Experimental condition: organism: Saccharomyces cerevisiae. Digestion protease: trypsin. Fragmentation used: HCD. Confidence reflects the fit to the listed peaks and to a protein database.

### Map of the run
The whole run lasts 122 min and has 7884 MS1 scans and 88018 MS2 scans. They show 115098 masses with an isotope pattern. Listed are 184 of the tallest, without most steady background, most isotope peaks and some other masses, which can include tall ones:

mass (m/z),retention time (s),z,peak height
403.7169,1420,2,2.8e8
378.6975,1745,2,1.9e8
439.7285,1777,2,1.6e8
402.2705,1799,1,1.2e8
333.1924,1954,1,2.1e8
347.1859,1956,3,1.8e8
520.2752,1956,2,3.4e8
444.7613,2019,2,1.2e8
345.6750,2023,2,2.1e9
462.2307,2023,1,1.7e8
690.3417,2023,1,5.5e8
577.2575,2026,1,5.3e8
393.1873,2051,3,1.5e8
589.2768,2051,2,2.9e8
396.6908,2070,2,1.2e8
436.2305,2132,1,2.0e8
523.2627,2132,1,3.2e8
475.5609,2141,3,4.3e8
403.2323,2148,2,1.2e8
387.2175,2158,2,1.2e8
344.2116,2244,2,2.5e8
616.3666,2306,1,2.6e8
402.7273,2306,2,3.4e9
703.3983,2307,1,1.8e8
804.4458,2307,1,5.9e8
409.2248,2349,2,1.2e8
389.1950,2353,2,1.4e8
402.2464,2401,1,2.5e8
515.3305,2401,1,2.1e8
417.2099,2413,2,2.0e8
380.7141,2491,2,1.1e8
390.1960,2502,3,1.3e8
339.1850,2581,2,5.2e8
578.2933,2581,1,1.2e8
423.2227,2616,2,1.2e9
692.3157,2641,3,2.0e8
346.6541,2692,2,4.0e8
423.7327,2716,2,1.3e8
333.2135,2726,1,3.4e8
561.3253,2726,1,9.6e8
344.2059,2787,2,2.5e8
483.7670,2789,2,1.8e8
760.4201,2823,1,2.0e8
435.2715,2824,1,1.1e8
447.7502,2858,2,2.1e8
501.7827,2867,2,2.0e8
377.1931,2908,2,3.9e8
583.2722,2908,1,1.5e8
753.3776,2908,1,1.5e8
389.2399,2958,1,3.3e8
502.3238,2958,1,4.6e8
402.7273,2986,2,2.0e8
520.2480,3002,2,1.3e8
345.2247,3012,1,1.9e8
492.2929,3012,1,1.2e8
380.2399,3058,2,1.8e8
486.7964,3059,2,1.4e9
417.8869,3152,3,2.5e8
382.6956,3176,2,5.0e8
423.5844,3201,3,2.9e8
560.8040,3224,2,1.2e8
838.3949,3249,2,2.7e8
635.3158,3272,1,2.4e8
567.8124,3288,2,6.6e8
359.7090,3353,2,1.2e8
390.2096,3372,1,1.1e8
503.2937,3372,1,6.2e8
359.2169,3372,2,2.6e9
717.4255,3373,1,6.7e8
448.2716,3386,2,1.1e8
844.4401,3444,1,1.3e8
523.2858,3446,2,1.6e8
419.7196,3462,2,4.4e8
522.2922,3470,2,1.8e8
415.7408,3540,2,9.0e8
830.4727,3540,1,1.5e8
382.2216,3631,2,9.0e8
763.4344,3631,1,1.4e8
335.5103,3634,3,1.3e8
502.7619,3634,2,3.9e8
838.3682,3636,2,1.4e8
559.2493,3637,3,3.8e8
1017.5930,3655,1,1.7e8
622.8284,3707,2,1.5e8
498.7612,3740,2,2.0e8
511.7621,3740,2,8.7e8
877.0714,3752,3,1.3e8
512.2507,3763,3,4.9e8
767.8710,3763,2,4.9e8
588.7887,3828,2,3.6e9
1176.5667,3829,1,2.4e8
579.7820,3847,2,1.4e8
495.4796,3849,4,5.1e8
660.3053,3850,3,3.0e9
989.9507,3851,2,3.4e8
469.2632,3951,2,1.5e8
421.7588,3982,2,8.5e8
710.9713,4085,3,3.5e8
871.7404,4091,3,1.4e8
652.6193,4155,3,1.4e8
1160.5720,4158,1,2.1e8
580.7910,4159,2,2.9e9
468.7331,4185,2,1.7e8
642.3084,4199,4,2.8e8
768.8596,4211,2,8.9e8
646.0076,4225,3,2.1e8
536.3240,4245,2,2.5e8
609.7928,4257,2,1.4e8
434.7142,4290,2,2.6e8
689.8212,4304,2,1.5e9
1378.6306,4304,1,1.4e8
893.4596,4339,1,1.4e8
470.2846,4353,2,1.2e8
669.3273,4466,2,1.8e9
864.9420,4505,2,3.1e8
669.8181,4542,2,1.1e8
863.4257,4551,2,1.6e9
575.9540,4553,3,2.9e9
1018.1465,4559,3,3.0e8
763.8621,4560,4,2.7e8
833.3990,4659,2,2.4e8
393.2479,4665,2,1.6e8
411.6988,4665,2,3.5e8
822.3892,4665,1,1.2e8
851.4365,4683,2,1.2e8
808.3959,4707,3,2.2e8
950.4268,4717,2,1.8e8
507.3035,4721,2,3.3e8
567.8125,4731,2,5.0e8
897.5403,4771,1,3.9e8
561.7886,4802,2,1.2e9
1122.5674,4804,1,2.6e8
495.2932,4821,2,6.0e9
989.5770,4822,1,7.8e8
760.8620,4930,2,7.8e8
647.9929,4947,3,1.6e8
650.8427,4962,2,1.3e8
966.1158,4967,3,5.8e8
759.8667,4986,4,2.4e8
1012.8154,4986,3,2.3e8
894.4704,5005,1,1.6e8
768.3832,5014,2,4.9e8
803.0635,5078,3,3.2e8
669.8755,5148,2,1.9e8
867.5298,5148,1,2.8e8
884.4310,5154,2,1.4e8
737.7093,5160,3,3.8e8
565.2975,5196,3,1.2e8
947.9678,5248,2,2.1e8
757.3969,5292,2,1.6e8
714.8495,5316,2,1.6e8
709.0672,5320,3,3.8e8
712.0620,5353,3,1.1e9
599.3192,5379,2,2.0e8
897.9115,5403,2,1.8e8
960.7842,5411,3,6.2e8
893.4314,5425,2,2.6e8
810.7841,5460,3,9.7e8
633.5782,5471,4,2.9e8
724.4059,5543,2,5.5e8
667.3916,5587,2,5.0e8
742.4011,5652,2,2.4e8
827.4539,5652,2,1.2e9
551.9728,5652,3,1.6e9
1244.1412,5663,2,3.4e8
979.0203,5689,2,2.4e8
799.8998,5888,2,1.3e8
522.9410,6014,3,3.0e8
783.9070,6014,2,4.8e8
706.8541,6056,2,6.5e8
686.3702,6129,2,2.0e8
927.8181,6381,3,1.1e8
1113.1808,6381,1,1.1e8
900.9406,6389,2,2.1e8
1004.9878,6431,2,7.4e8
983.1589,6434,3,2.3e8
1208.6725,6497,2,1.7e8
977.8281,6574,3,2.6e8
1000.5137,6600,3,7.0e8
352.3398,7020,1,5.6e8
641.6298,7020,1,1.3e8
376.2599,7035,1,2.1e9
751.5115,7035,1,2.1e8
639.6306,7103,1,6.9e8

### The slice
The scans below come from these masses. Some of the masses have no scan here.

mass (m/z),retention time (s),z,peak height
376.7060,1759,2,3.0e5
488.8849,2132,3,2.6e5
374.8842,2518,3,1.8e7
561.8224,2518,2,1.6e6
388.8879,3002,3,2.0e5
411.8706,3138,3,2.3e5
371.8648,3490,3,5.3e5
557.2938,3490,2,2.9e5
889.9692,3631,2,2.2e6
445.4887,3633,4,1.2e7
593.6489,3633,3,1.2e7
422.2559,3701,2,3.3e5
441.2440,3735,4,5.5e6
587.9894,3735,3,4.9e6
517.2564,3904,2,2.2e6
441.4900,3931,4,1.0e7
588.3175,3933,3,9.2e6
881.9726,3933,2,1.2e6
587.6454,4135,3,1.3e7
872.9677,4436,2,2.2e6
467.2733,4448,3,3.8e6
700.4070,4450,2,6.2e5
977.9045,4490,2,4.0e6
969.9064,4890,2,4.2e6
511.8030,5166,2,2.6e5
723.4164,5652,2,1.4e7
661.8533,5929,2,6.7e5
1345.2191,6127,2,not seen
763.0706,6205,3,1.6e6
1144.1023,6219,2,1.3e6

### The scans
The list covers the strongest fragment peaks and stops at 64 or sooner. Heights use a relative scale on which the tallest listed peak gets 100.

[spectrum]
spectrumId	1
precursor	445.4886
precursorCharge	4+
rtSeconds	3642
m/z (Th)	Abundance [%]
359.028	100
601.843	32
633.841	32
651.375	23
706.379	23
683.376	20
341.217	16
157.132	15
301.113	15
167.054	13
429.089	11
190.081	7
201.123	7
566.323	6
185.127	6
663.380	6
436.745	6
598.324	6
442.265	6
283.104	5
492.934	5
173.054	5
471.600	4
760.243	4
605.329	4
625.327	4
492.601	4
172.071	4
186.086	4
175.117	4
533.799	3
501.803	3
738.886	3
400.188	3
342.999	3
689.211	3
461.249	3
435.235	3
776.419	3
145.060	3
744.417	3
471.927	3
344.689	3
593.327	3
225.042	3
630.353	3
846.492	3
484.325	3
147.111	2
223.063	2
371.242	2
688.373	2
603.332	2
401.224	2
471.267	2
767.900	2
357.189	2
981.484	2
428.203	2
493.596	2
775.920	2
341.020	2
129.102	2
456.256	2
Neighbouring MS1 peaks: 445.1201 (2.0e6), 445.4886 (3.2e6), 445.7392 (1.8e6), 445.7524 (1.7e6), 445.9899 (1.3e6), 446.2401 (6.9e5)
Best match: IN[+0.9840]GQVAERPQHLIM[+15.9949]R (near certain, 98%)
Ion assignments: 175.117 y1 | 201.123 a2 | 371.242 y3-64 | 435.235 y3 | 484.325 y4-64 | 501.803 y8-64(2+) | 533.799 y8(2+) | 566.323 y9-64(2+) | 598.324 y9(2+) | 601.843 y10-64(2+) | 625.327 y10-17(2+) | 633.841 y10(2+) | 651.375 y11-64(2+) | 683.376 y11(2+) | 738.886 y12-17(2+) | 775.920 y13(2+) | 776.419 y13(2+) M+1 | 846.492 y7-64

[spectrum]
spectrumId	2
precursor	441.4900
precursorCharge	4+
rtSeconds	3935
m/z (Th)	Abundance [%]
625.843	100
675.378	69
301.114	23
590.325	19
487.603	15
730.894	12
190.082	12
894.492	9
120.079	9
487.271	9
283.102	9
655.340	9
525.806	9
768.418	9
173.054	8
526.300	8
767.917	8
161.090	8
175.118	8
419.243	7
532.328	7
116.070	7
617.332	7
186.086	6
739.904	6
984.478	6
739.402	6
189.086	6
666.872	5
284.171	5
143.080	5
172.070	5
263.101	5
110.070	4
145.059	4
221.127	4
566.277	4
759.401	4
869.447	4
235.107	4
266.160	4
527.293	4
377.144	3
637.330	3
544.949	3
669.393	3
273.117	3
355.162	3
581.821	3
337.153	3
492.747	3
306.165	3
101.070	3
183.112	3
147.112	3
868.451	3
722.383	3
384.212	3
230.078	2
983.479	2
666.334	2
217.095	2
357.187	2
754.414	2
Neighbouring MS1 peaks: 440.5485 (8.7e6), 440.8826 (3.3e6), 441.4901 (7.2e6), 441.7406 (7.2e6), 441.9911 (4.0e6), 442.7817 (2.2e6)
Against scan 1, the neutral mass is about 15.99 Da lighter. Shared peaks include scan 1's y1. Shifted by that mass, divided by the ion's charge: that scan's y3 to 419.243, y8(2+) to 525.806, y9(2+) to 590.325, y10(2+) to 625.843, y11(2+) to 675.378.
Best match: IN[+0.9840]GQVAERPQHLIMR (near certain, 98%)
Ion assignments: 101.070 Q immonium | 110.070 H immonium | 145.059 int. N[+0.9840]G-28 | 173.054 int. N[+0.9840]G | 175.118 y1 | 186.086 int. GQ | 301.114 int. N[+0.9840]GQ | 357.187 int. AER | 419.243 y3 | 525.806 y8(2+) | 532.328 y4 | 590.325 y9(2+) | 617.332 y10-17(2+) | 625.843 y10(2+) | 669.393 y5 | 675.378 y11(2+) | 730.894 y12-17(2+) | 739.402 y12(2+) | 739.904 y12(2+) M+1 | 759.401 y13-17(2+) | 767.917 y13(2+) | 768.418 y13(2+) M+1 | 869.447 b8 | 894.492 y7

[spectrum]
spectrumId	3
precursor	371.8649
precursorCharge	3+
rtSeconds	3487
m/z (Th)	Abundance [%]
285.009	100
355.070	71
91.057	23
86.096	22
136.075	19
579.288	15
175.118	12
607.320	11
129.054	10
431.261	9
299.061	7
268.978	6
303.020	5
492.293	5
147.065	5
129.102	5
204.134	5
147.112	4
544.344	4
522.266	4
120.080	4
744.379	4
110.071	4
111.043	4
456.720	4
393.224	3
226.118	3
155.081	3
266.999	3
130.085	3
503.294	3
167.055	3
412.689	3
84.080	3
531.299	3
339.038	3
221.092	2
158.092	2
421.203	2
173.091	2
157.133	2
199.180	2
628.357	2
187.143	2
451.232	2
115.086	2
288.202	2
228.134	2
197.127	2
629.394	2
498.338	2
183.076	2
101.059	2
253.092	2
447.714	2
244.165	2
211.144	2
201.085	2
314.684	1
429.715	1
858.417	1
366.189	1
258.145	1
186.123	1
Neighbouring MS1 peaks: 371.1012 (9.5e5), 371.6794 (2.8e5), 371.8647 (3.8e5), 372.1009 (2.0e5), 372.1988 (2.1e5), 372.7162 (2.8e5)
Best match: IAANHDVFAR (near certain, 99%)
Ion assignments: 86.096 L/I immonium | 110.071 H immonium | 120.080 F immonium | 157.133 a2 | 158.092 y1-17 | 175.118 y1 | 366.189 prec-17(3+) | 393.224 y3 | 421.203 y7-17(2+) | 429.715 y7(2+) | 456.720 y8-17(2+) | 492.293 y4 | 607.320 y5 | 744.379 y6 | 858.417 y7

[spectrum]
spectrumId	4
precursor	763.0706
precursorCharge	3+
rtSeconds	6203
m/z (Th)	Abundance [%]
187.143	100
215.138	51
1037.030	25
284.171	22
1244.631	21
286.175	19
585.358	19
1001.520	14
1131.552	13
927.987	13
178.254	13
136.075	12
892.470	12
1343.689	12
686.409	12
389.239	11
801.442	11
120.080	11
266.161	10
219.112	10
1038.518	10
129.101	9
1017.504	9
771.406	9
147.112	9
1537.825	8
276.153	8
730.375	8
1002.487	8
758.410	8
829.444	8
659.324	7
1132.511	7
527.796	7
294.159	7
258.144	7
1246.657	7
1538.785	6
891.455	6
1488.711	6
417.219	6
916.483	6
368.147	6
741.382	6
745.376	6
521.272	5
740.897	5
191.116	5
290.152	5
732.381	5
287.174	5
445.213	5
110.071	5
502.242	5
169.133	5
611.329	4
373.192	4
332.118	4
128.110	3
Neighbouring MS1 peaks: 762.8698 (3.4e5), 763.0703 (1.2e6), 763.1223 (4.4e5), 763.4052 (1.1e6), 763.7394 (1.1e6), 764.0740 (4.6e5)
Best match: TLAFAFVGHVLNTDDTPVIEK (near certain, 99%)
Ion assignments: 110.071 H immonium | 120.080 F immonium | 129.101 y1-18 | 147.112 y1 | 187.143 a2 | 191.116 int. AF-28 | 215.138 b2 | 219.112 int. AF | 258.144 y2-18 | 276.153 y2 | 286.175 b3 | 290.152 int. AFA | 389.239 y3 | 585.358 y5 | 686.409 y6 | 732.381 y13-17(2+) | 740.897 y13(2+) | 801.442 y7 | 891.455 b17-18(2+) | 892.470 y16(2+) | 927.987 y17(2+) | 1001.520 y18(2+) | 1017.504 y9 | 1037.030 y19(2+) | 1131.552 y10 | 1244.631 y11 | 1343.689 y12

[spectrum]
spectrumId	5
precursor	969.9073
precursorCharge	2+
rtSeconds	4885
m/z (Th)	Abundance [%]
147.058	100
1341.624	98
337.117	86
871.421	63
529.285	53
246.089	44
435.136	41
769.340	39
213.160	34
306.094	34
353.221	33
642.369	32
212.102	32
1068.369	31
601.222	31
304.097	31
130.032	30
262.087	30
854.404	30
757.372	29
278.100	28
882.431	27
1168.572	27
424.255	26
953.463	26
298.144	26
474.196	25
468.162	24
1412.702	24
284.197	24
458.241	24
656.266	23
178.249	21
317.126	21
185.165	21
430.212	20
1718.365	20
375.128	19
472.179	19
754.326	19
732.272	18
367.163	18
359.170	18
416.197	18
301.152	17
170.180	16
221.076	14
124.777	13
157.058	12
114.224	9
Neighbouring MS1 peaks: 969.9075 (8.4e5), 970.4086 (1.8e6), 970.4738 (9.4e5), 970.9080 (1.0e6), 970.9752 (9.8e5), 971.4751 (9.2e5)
Best match: VIAC[+71.0371]AIDNPEAC[+71.0371]EMC[+71.0371]SG (very likely, 90%)
Ion assignments: 185.165 a2 | 213.160 b2 | 284.197 b3 | 317.126 int. AC[+71.0371]A | 337.117 y3 | 430.212 int. IAC[+71.0371]A | 435.136 int. C[+71.0371]EM | 458.241 b4 | 468.162 y4 | 529.285 b5 | 642.369 b6 | 732.272 int. PEAC[+71.0371]EM | 854.404 b8-17 | 871.421 b8 | 1068.369 y9 | 1168.572 b11

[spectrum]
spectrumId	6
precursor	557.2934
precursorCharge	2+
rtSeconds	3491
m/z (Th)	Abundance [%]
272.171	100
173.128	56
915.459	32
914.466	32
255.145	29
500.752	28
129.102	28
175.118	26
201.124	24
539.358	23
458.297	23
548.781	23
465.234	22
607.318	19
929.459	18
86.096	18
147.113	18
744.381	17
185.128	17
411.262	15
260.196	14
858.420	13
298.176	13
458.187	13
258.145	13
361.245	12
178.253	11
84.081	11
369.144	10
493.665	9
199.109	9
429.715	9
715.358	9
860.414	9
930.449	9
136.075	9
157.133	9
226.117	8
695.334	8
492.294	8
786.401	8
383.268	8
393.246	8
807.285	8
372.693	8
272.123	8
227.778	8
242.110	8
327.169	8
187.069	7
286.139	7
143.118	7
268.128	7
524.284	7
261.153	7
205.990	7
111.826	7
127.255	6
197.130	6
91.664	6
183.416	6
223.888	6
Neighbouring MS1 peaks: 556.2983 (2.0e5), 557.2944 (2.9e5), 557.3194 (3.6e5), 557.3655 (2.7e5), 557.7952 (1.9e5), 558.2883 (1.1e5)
Same neutral mass as scan 3, at another charge and at about the same time. The peaks in common include scan 3's y1, y4, y5, y6, y7 and y7(2+).
Best match: IAANHDVFAR (near certain, 99%)
Ion assignments: 86.096 L/I immonium | 157.133 a2 | 175.118 y1 | 185.128 b2 | 372.693 y6(2+) | 429.715 y7(2+) | 465.234 y8(2+) | 492.294 y4 | 500.752 y9(2+) | 548.781 prec-17(2+) | 607.318 y5 | 744.381 y6 | 858.420 y7 | 929.459 y8

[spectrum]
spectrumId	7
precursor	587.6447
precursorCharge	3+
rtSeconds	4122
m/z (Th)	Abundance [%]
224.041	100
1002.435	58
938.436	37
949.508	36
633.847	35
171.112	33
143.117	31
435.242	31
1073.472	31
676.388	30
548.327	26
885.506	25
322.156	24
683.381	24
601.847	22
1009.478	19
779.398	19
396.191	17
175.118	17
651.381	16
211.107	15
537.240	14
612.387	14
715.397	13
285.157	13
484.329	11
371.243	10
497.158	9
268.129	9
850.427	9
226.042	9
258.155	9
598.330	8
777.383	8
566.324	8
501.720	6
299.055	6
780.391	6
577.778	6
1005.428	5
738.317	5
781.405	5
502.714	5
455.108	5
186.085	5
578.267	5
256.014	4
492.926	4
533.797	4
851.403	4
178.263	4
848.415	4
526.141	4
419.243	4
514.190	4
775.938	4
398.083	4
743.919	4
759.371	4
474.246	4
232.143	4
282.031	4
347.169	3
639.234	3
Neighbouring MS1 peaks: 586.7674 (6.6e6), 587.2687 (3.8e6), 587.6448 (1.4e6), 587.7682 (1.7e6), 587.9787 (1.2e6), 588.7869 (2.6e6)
Compared with scan 1, this peptide measures about 18.01 Da lighter. Shared peaks include scan 1's y1, y3, y8(2+), y9(2+), y10(2+) and y11(2+).
Best match: IN[-17.0265]GQVAERPQHLIM[+15.9949]R (likely, 65%); or INGQ[-17.0265]VAERPQHLIM[+15.9949]R (long shot, 5%); or none of these (long shot, 30%)
Ion assignments (top candidate): 175.118 y1 | 211.107 b2 | 268.129 b3 | 285.157 int. GQV | 322.156 y2 | 371.243 y3-64 | 396.191 b4 | 435.242 y3 | 484.329 y4-64 | 533.797 y8(2+) | 548.327 y4 | 566.324 y9-64(2+) | 598.330 y9(2+) | 601.847 y10-64(2+) | 633.847 y10(2+) | 651.381 y11-64(2+) | 683.381 y11(2+)

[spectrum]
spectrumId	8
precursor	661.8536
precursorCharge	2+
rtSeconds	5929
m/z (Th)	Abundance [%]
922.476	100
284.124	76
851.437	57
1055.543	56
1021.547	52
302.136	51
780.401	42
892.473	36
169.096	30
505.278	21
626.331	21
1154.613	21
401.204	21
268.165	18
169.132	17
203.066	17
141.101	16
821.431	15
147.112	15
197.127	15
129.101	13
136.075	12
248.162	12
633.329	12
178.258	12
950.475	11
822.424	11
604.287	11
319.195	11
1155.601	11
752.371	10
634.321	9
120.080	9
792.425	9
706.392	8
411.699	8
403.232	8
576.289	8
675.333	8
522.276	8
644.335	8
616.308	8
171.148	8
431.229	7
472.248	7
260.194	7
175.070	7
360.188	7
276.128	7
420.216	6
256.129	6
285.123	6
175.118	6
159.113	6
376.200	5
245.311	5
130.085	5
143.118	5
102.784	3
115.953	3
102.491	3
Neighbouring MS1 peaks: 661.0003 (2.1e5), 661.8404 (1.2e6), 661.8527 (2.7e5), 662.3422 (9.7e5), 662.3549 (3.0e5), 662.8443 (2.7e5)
Best match: APVYADAIDFIK (near certain, 99%)
Ion assignments: 120.080 F immonium | 129.101 y1-18 | 130.085 y1-17 | 136.075 Y immonium | 141.101 a2 | 147.112 y1 | 169.096 b2 | 260.194 y2 | 268.165 b3 | 360.188 int. PVY | 403.232 a4 | 431.229 b4 | 626.331 y11(2+) | 821.431 y7 | 892.473 y8 | 1055.543 y9 | 1154.613 y10

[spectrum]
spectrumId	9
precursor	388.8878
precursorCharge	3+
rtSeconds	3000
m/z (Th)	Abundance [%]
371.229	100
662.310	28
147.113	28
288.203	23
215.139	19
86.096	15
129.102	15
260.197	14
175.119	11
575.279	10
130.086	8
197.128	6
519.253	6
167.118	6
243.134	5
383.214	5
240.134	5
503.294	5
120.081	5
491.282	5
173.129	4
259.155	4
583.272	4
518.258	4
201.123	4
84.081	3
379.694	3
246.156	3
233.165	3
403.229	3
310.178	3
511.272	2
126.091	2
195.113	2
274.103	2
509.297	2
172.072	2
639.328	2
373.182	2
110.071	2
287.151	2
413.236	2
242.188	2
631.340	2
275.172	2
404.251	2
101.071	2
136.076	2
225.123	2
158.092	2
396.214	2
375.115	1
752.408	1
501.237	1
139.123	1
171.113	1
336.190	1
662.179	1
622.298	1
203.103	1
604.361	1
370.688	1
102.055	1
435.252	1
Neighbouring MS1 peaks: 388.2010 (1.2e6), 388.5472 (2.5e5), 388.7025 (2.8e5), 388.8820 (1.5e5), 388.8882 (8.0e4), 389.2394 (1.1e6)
Best match: unknown

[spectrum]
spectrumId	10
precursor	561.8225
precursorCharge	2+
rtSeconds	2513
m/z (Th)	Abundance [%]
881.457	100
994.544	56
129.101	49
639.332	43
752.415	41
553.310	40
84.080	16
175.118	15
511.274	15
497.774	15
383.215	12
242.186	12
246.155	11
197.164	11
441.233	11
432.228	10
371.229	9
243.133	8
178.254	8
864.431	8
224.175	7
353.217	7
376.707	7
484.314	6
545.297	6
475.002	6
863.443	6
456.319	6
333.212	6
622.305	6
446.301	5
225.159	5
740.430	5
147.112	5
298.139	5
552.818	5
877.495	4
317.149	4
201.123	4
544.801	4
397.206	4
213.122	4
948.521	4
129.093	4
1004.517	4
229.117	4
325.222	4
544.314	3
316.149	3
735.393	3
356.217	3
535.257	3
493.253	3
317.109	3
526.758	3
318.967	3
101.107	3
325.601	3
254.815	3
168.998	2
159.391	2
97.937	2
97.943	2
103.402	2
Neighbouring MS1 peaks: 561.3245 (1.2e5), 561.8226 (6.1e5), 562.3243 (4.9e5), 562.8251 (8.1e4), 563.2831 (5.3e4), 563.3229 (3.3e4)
Best match: KLEIQQHAR (near certain, 99%)
Ion assignments: 84.080 K-17 immonium | 101.107 a1 | 175.118 y1 | 224.175 b2-18 | 225.159 b2-17 | 242.186 b2 | 243.133 int. LE | 246.155 y2 | 353.217 b3-18 | 356.217 int. LEI | 371.229 b3 | 376.707 y6(2+) | 383.215 y3 | 432.228 y7-18(2+) | 441.233 y7(2+) | 456.319 a4 | 484.314 b4 | 497.774 y8(2+) | 511.274 y4 | 552.818 prec-18(2+) | 553.310 prec-17(2+) | 622.305 y5-17 | 639.332 y5 | 735.393 y6-17 | 740.430 b6 | 752.415 y6 | 863.443 y7-18 | 864.431 y7-17 | 877.495 b7 | 881.457 y7 | 948.521 b8 | 994.544 y8

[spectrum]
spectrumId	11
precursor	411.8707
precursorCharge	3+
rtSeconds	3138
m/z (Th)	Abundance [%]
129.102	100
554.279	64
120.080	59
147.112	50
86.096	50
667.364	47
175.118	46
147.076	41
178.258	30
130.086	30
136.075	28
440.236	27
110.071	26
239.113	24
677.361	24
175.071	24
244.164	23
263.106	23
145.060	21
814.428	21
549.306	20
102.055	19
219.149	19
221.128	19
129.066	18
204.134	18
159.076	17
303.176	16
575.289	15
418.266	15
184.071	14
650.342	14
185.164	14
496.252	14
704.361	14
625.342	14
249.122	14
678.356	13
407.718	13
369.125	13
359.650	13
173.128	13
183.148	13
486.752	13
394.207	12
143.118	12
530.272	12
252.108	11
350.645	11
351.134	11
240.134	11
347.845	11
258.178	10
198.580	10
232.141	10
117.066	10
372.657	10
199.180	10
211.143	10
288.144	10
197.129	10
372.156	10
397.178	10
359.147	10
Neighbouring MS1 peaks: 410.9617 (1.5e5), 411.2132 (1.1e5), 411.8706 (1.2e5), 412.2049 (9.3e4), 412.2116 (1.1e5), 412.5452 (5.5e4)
Best match: SSSGTFLNHQR (near certain, 99%)
Ion assignments: 86.096 L/I immonium | 110.071 H immonium | 120.080 F immonium | 147.076 a2 | 175.071 b2 | 175.118 y1 | 303.176 y2 | 407.718 y6(2+) | 440.236 y3 | 486.752 y8(2+) | 530.272 y9(2+) | 554.279 y4 | 667.364 y5 | 814.428 y6

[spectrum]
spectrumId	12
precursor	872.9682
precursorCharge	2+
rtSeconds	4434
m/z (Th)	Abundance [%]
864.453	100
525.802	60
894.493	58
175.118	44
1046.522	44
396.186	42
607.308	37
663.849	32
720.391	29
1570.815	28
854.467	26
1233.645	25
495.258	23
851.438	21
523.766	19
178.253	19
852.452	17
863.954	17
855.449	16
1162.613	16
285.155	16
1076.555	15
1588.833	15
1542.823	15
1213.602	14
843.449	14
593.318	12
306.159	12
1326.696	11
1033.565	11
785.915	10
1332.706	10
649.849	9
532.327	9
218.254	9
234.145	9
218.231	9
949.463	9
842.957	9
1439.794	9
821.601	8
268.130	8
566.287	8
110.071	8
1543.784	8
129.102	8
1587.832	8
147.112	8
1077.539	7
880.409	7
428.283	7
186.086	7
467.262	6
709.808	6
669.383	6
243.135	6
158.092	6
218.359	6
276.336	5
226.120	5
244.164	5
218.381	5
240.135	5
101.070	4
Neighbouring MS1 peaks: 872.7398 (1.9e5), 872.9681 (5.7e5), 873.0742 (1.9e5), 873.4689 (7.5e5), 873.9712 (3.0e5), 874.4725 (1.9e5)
Best match: IN[-17.0265]GQVAERPQHLIMR (toss-up, 45%); or INGQ[-17.0265]VAERPQHLIMR (long shot, 30%); or none of these (long shot, 25%)
Ion assignments (top candidate): 101.070 Q immonium | 110.071 H immonium | 158.092 y1-17 | 175.118 y1 | 186.086 int. GQ | 226.120 int. PQ | 240.135 a3 | 268.130 b3 | 285.155 int. GQV | 306.159 y2 | 396.186 b4 | 467.262 a5 | 495.258 b5 | 525.802 y8(2+) | 532.327 y4 | 566.287 b6 | 607.308 b11(2+) | 663.849 b12(2+) | 669.383 y5 | 720.391 b13(2+) | 785.915 b14(2+) | 851.438 b8 | 863.954 prec-18(2+) | 864.453 prec-17(2+) | 894.493 y7 | 1033.565 y8-17 | 1076.555 b10 | 1162.613 y9-17 | 1213.602 b11 | 1233.645 y10-17 | 1326.696 b12 | 1332.706 y11-17 | 1439.794 b13 | 1542.823 a14 | 1570.815 b14

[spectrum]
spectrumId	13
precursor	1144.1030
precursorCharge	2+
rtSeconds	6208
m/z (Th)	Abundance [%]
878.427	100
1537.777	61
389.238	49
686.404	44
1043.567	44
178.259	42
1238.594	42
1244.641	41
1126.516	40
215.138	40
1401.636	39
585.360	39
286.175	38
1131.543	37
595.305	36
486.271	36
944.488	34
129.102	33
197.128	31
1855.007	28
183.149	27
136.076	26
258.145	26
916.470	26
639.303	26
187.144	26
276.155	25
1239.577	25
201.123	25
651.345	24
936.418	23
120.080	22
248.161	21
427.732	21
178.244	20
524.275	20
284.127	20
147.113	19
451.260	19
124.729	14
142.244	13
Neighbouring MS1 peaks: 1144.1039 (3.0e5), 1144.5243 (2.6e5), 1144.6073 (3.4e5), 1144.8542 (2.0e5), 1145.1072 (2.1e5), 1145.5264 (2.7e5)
Same neutral mass as scan 4, at another charge and at about the same time. Recurring here: scan 4's b3, y1, y2, y3, y5, y6, y10 and y11.
Best match: TLAFAFVGHVLNTDDTPVIEK (near certain, 99%)
Ion assignments: 120.080 F immonium | 129.102 y1-18 | 147.113 y1 | 187.144 a2 | 197.128 b2-18 | 215.138 b2 | 258.145 y2-18 | 276.155 y2 | 286.175 b3 | 389.238 y3 | 486.271 b5-18 | 585.360 y5 | 651.345 b6 | 686.404 y6 | 916.470 y8 | 944.488 b9 | 1043.567 b10 | 1131.543 y10 | 1244.641 y11 | 1537.777 y14

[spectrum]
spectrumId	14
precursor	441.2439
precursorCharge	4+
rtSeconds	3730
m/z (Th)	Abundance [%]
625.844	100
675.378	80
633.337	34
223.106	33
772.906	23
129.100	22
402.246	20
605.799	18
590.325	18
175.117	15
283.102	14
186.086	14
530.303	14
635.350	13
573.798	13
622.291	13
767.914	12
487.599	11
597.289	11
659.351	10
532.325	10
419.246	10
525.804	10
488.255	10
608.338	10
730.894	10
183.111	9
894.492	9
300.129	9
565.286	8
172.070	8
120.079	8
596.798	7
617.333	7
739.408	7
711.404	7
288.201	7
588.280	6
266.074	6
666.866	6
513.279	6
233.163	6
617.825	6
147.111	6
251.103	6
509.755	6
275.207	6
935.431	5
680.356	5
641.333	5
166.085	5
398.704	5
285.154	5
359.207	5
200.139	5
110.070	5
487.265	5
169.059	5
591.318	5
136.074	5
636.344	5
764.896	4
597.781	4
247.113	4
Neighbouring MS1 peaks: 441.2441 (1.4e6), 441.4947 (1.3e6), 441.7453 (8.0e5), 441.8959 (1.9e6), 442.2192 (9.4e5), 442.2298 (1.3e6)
Compared with scan 2, the neutral mass is about 0.98 Da lighter. Shared peaks include scan 2's y4, y7, y8(2+), y9(2+), y10(2+), y11(2+), y12(2+) and y13(2+).
Best match: INGQVAERPQHLIMR (near certain, 99%)
Ion assignments: 110.070 H immonium | 175.117 y1 | 200.139 a2 | 285.154 b3 | 300.129 int. NGQ | 419.246 y3 | 525.804 y8(2+) | 532.325 y4 | 590.325 y9(2+) | 617.333 y10-17(2+) | 625.844 y10(2+) | 666.866 y11-17(2+) | 675.378 y11(2+) | 730.894 y12-17(2+) | 739.408 y12(2+) | 767.914 y13(2+) | 894.492 y7
Probably mixed in: IKFEM[+15.9949]EQNLR/3 at m/z 441.90, with 288.201 y2 | 402.246 y3 | 530.303 y4 | 659.351 y5 | 935.431 y7

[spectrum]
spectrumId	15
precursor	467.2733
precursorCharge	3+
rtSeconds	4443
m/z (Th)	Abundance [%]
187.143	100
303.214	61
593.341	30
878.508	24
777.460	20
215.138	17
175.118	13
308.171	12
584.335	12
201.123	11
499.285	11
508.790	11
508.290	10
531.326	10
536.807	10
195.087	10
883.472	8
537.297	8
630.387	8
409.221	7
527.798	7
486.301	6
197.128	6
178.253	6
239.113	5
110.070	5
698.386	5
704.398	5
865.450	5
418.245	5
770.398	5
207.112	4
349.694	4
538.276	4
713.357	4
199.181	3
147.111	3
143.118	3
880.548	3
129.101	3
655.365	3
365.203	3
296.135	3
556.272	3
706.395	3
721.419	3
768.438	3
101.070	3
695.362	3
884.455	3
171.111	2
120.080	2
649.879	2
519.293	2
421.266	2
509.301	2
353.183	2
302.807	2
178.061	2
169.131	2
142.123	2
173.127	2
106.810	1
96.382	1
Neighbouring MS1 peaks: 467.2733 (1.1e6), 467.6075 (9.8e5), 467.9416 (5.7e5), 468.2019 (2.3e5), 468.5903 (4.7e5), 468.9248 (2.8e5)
Best match: TILGHTFVLDKR (near certain, 99%)
Ion assignments: 110.070 H immonium | 120.080 F immonium | 143.118 int. LG-28 | 171.111 int. LG | 175.118 y1 | 187.143 a2 | 195.087 int. GH | 197.128 b2-18 | 215.138 b2 | 239.113 int. HT | 296.135 int. GHT | 303.214 y2 | 308.171 int. LGH | 409.221 int. LGHT | 418.245 y3 | 499.285 y8-18(2+) | 508.290 y8(2+) | 508.790 y8(2+) M+1 | 527.798 y9-18(2+) | 531.326 y4 | 536.807 y9(2+) | 584.335 y10-18(2+) | 593.341 y10(2+) | 630.387 y5 | 649.879 y11(2+) | 777.460 y6 | 878.508 y7

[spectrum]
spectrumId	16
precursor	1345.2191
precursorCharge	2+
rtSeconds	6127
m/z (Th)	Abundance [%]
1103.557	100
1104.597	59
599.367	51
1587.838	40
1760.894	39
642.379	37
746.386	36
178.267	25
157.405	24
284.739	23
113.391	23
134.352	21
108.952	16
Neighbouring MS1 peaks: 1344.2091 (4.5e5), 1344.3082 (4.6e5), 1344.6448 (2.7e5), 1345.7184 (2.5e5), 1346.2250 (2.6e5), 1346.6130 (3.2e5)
Best match: AKIELSSTVSTEINLPFITADASGPK (toss-up, 60%); or none of these (toss-up, 40%)
Ion assignments: 642.379 b6 | 1103.557 y11 | 1760.894 y17

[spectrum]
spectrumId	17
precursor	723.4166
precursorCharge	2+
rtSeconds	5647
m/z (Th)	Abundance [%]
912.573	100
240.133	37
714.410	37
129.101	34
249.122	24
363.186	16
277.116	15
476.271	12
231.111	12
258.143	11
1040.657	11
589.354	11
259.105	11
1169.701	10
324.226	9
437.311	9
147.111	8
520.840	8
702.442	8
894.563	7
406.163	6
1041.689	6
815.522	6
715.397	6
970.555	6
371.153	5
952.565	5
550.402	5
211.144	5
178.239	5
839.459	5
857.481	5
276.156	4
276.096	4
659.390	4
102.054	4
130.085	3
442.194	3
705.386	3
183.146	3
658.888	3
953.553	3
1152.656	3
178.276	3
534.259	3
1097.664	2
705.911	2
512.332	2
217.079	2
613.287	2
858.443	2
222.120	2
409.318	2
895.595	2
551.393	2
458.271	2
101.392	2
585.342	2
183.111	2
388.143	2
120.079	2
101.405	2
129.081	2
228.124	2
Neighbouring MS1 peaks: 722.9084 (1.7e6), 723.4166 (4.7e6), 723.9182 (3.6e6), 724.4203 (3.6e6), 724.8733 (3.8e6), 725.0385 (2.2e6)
Best match: EFEKPLLLLSEK (near certain, 99%)
Ion assignments: 102.054 a1 | 120.079 F immonium | 129.101 y1-18 | 130.085 y1-17 | 147.111 y1 | 211.144 int. PL | 249.122 a2 | 258.143 y2-18 | 259.105 b2-18 | 276.156 y2 | 277.116 b2 | 324.226 int. PLL | 363.186 y3 | 388.143 b3-18 | 406.163 b3 | 437.311 int. PLLL | 476.271 y4 | 512.332 y9-17(2+) | 520.840 y9(2+) | 534.259 b4 | 589.354 y5 | 613.287 b5-18 | 658.888 y11(2+) | 659.390 y11(2+) M+1 | 702.442 y6 | 714.410 prec-18(2+) | 815.522 y7 | 839.459 b7-18 | 857.481 b7 | 894.563 y8-18 | 912.573 y8 | 952.565 b8-18 | 953.553 b8-17 | 970.555 b8 | 1040.657 y9 | 1152.656 b10-18 | 1169.701 y10

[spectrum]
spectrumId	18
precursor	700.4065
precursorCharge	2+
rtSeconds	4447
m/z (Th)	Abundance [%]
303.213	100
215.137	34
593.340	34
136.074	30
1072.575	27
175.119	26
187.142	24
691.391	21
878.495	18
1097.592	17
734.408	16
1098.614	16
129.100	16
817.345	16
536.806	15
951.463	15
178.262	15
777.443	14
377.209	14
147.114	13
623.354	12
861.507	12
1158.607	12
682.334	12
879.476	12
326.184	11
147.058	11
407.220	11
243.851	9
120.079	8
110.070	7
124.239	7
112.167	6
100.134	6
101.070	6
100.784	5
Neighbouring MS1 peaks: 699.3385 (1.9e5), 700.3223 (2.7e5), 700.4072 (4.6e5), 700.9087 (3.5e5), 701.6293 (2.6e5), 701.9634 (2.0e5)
The same neutral mass as scan 15, in a different charge state and at about the same time. The peaks in common include scan 15's b2, y1, y2, y7, y9(2+) and y10(2+).
Best match: TILGHTFVLDKR (near certain, 99%)
Ion assignments: 110.070 H immonium | 120.079 F immonium | 175.119 y1 | 187.142 a2 | 215.137 b2 | 303.213 y2 | 536.806 y9(2+) | 593.340 y10(2+) | 623.354 b6 | 691.391 prec-18(2+) | 878.495 y7 | 1072.575 y9 | 1097.592 b10

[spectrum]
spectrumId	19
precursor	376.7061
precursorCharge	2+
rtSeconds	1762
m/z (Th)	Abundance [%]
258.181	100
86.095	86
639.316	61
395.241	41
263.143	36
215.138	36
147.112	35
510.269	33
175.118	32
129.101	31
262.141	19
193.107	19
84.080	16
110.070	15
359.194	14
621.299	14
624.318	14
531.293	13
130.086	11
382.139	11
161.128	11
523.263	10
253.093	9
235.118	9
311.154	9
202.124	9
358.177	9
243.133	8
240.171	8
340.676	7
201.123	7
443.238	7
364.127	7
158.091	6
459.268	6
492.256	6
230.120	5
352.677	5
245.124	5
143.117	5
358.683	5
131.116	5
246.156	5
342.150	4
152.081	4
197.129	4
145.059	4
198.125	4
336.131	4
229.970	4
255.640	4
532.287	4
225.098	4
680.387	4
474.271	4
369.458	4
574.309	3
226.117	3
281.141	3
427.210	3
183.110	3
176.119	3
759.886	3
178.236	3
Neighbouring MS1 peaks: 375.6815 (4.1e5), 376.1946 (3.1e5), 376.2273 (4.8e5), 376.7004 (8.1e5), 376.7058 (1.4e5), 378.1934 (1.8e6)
Best match: unidentified

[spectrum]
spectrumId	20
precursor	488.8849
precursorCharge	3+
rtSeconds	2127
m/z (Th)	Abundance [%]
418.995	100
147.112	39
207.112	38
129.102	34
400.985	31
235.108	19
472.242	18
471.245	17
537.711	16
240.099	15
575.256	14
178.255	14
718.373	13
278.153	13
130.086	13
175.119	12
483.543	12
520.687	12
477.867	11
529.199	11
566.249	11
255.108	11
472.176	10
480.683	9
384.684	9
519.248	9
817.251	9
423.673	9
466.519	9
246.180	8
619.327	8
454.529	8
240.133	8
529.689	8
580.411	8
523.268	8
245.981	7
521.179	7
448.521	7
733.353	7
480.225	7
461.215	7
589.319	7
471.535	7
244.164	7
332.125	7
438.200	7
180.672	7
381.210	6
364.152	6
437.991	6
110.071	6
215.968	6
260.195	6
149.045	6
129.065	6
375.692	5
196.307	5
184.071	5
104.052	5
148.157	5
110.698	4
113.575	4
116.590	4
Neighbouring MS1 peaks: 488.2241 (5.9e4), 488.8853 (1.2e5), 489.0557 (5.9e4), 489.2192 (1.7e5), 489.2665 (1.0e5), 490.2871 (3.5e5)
Best match: NDHHNNNNNLMK (near certain, 99%)
Ion assignments: 104.052 M immonium | 110.071 H immonium | 129.102 y1-18 | 130.086 y1-17 | 147.112 y1 | 184.071 b3(2+) | 278.153 y2 | 423.673 b7(2+) | 472.176 b8-17(2+) | 480.683 b8(2+) | 529.199 b9-17(2+) | 537.711 b9(2+) | 619.327 y5 | 733.353 y6

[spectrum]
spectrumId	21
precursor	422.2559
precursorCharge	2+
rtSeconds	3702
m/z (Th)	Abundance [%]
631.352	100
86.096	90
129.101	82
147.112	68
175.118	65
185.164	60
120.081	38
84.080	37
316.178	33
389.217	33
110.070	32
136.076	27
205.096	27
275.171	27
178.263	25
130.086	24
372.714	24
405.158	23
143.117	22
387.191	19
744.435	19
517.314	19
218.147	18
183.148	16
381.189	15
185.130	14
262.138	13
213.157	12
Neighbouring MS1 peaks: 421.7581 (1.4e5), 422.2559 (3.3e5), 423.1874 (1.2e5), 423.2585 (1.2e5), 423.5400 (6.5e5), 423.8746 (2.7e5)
Best match: VLNKNQK (near certain, 99%)
Ion assignments: 84.080 K-17 immonium | 86.096 L/I immonium | 129.101 y1-18 | 130.086 y1-17 | 147.112 y1 | 185.164 a2 | 213.157 b2 | 275.171 y2 | 316.178 y5(2+) | 389.217 y3 | 517.314 y4 | 631.352 y5 | 744.435 y6

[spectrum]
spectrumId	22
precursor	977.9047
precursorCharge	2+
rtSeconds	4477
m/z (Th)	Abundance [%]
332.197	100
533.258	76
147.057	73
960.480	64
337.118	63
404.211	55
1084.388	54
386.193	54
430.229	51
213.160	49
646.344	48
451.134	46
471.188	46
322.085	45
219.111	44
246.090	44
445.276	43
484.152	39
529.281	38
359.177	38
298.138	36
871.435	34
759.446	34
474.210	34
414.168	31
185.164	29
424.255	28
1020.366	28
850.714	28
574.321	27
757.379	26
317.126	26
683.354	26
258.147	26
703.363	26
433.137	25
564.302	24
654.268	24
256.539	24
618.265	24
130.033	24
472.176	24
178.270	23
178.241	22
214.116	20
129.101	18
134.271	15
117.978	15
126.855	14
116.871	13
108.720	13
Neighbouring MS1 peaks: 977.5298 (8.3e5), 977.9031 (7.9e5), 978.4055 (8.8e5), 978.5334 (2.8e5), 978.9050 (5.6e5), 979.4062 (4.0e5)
Against scan 5, the neutral mass is about 15.99 Da heavier. Shared peaks include that scan's b2, b5, b8 and y3. Moved by the same mass: scan 5's y4 to 484.152, y9 to 1084.388.
Best match: VIAC[+71.0371]AIDNPEAC[+71.0371]EM[+15.9949]C[+71.0371]SG (very likely, 90%)
Ion assignments: 185.164 a2 | 213.160 b2 | 337.118 y3 | 484.152 y4 | 529.281 b5 | 871.435 b8 | 1084.388 y9

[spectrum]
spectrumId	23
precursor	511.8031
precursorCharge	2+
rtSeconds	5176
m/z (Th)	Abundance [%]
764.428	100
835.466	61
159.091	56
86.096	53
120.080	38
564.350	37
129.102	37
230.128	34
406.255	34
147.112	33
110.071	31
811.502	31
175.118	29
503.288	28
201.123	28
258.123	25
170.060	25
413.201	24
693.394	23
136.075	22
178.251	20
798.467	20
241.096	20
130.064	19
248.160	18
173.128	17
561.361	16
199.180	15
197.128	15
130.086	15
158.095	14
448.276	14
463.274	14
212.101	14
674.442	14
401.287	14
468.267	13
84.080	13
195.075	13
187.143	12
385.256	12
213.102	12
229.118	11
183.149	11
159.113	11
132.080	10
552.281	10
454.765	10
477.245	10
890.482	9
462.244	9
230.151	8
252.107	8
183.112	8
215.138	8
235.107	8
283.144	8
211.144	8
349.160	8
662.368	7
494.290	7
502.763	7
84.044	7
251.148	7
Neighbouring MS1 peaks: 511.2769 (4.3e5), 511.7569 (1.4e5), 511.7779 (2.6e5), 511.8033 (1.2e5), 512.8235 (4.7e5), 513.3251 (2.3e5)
Best match: TAFRVSLTK (very likely, 95%)
Ion assignments: 84.080 K-17 immonium | 86.096 L/I immonium | 120.080 F immonium | 129.102 y1-18 | 130.086 y1-17 | 147.112 y1 | 230.151 y2-18 | 248.160 y2 | 448.276 y4 | 503.288 prec-17(2+) | 662.368 b6

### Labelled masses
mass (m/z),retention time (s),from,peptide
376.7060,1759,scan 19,not assigned
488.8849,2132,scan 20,NDHHNNNNNLMK
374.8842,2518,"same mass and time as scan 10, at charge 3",KLEIQQHAR
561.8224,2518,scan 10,KLEIQQHAR
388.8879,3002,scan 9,not assigned
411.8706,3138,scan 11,SSSGTFLNHQR
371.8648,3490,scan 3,IAANHDVFAR
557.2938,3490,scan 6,IAANHDVFAR
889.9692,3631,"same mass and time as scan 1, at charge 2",IN[+0.9840]GQVAERPQHLIM[+15.9949]R
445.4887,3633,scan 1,IN[+0.9840]GQVAERPQHLIM[+15.9949]R
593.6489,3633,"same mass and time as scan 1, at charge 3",IN[+0.9840]GQVAERPQHLIM[+15.9949]R
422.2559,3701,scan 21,VLNKNQK
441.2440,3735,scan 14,INGQVAERPQHLIMR
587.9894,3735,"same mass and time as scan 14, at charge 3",INGQVAERPQHLIMR
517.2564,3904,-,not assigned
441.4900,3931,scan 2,IN[+0.9840]GQVAERPQHLIMR
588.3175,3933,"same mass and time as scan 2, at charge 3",IN[+0.9840]GQVAERPQHLIMR
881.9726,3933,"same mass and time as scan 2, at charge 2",IN[+0.9840]GQVAERPQHLIMR
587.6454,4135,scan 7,IN[-17.0265]GQVAERPQHLIM[+15.9949]R (uncertain)
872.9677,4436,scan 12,IN[-17.0265]GQVAERPQHLIMR (only a guess)
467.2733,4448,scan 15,TILGHTFVLDKR
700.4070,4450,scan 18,TILGHTFVLDKR
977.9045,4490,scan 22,VIAC[+71.0371]AIDNPEAC[+71.0371]EM[+15.9949]C[+71.0371]SG
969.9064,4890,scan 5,VIAC[+71.0371]AIDNPEAC[+71.0371]EMC[+71.0371]SG
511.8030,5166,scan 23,TAFRVSLTK
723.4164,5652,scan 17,EFEKPLLLLSEK
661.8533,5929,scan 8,APVYADAIDFIK
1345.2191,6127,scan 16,AKIELSSTVSTEINLPFITADASGPK (uncertain)
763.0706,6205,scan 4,TLAFAFVGHVLNTDDTPVIEK
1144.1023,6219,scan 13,TLAFAFVGHVLNTDDTPVIEK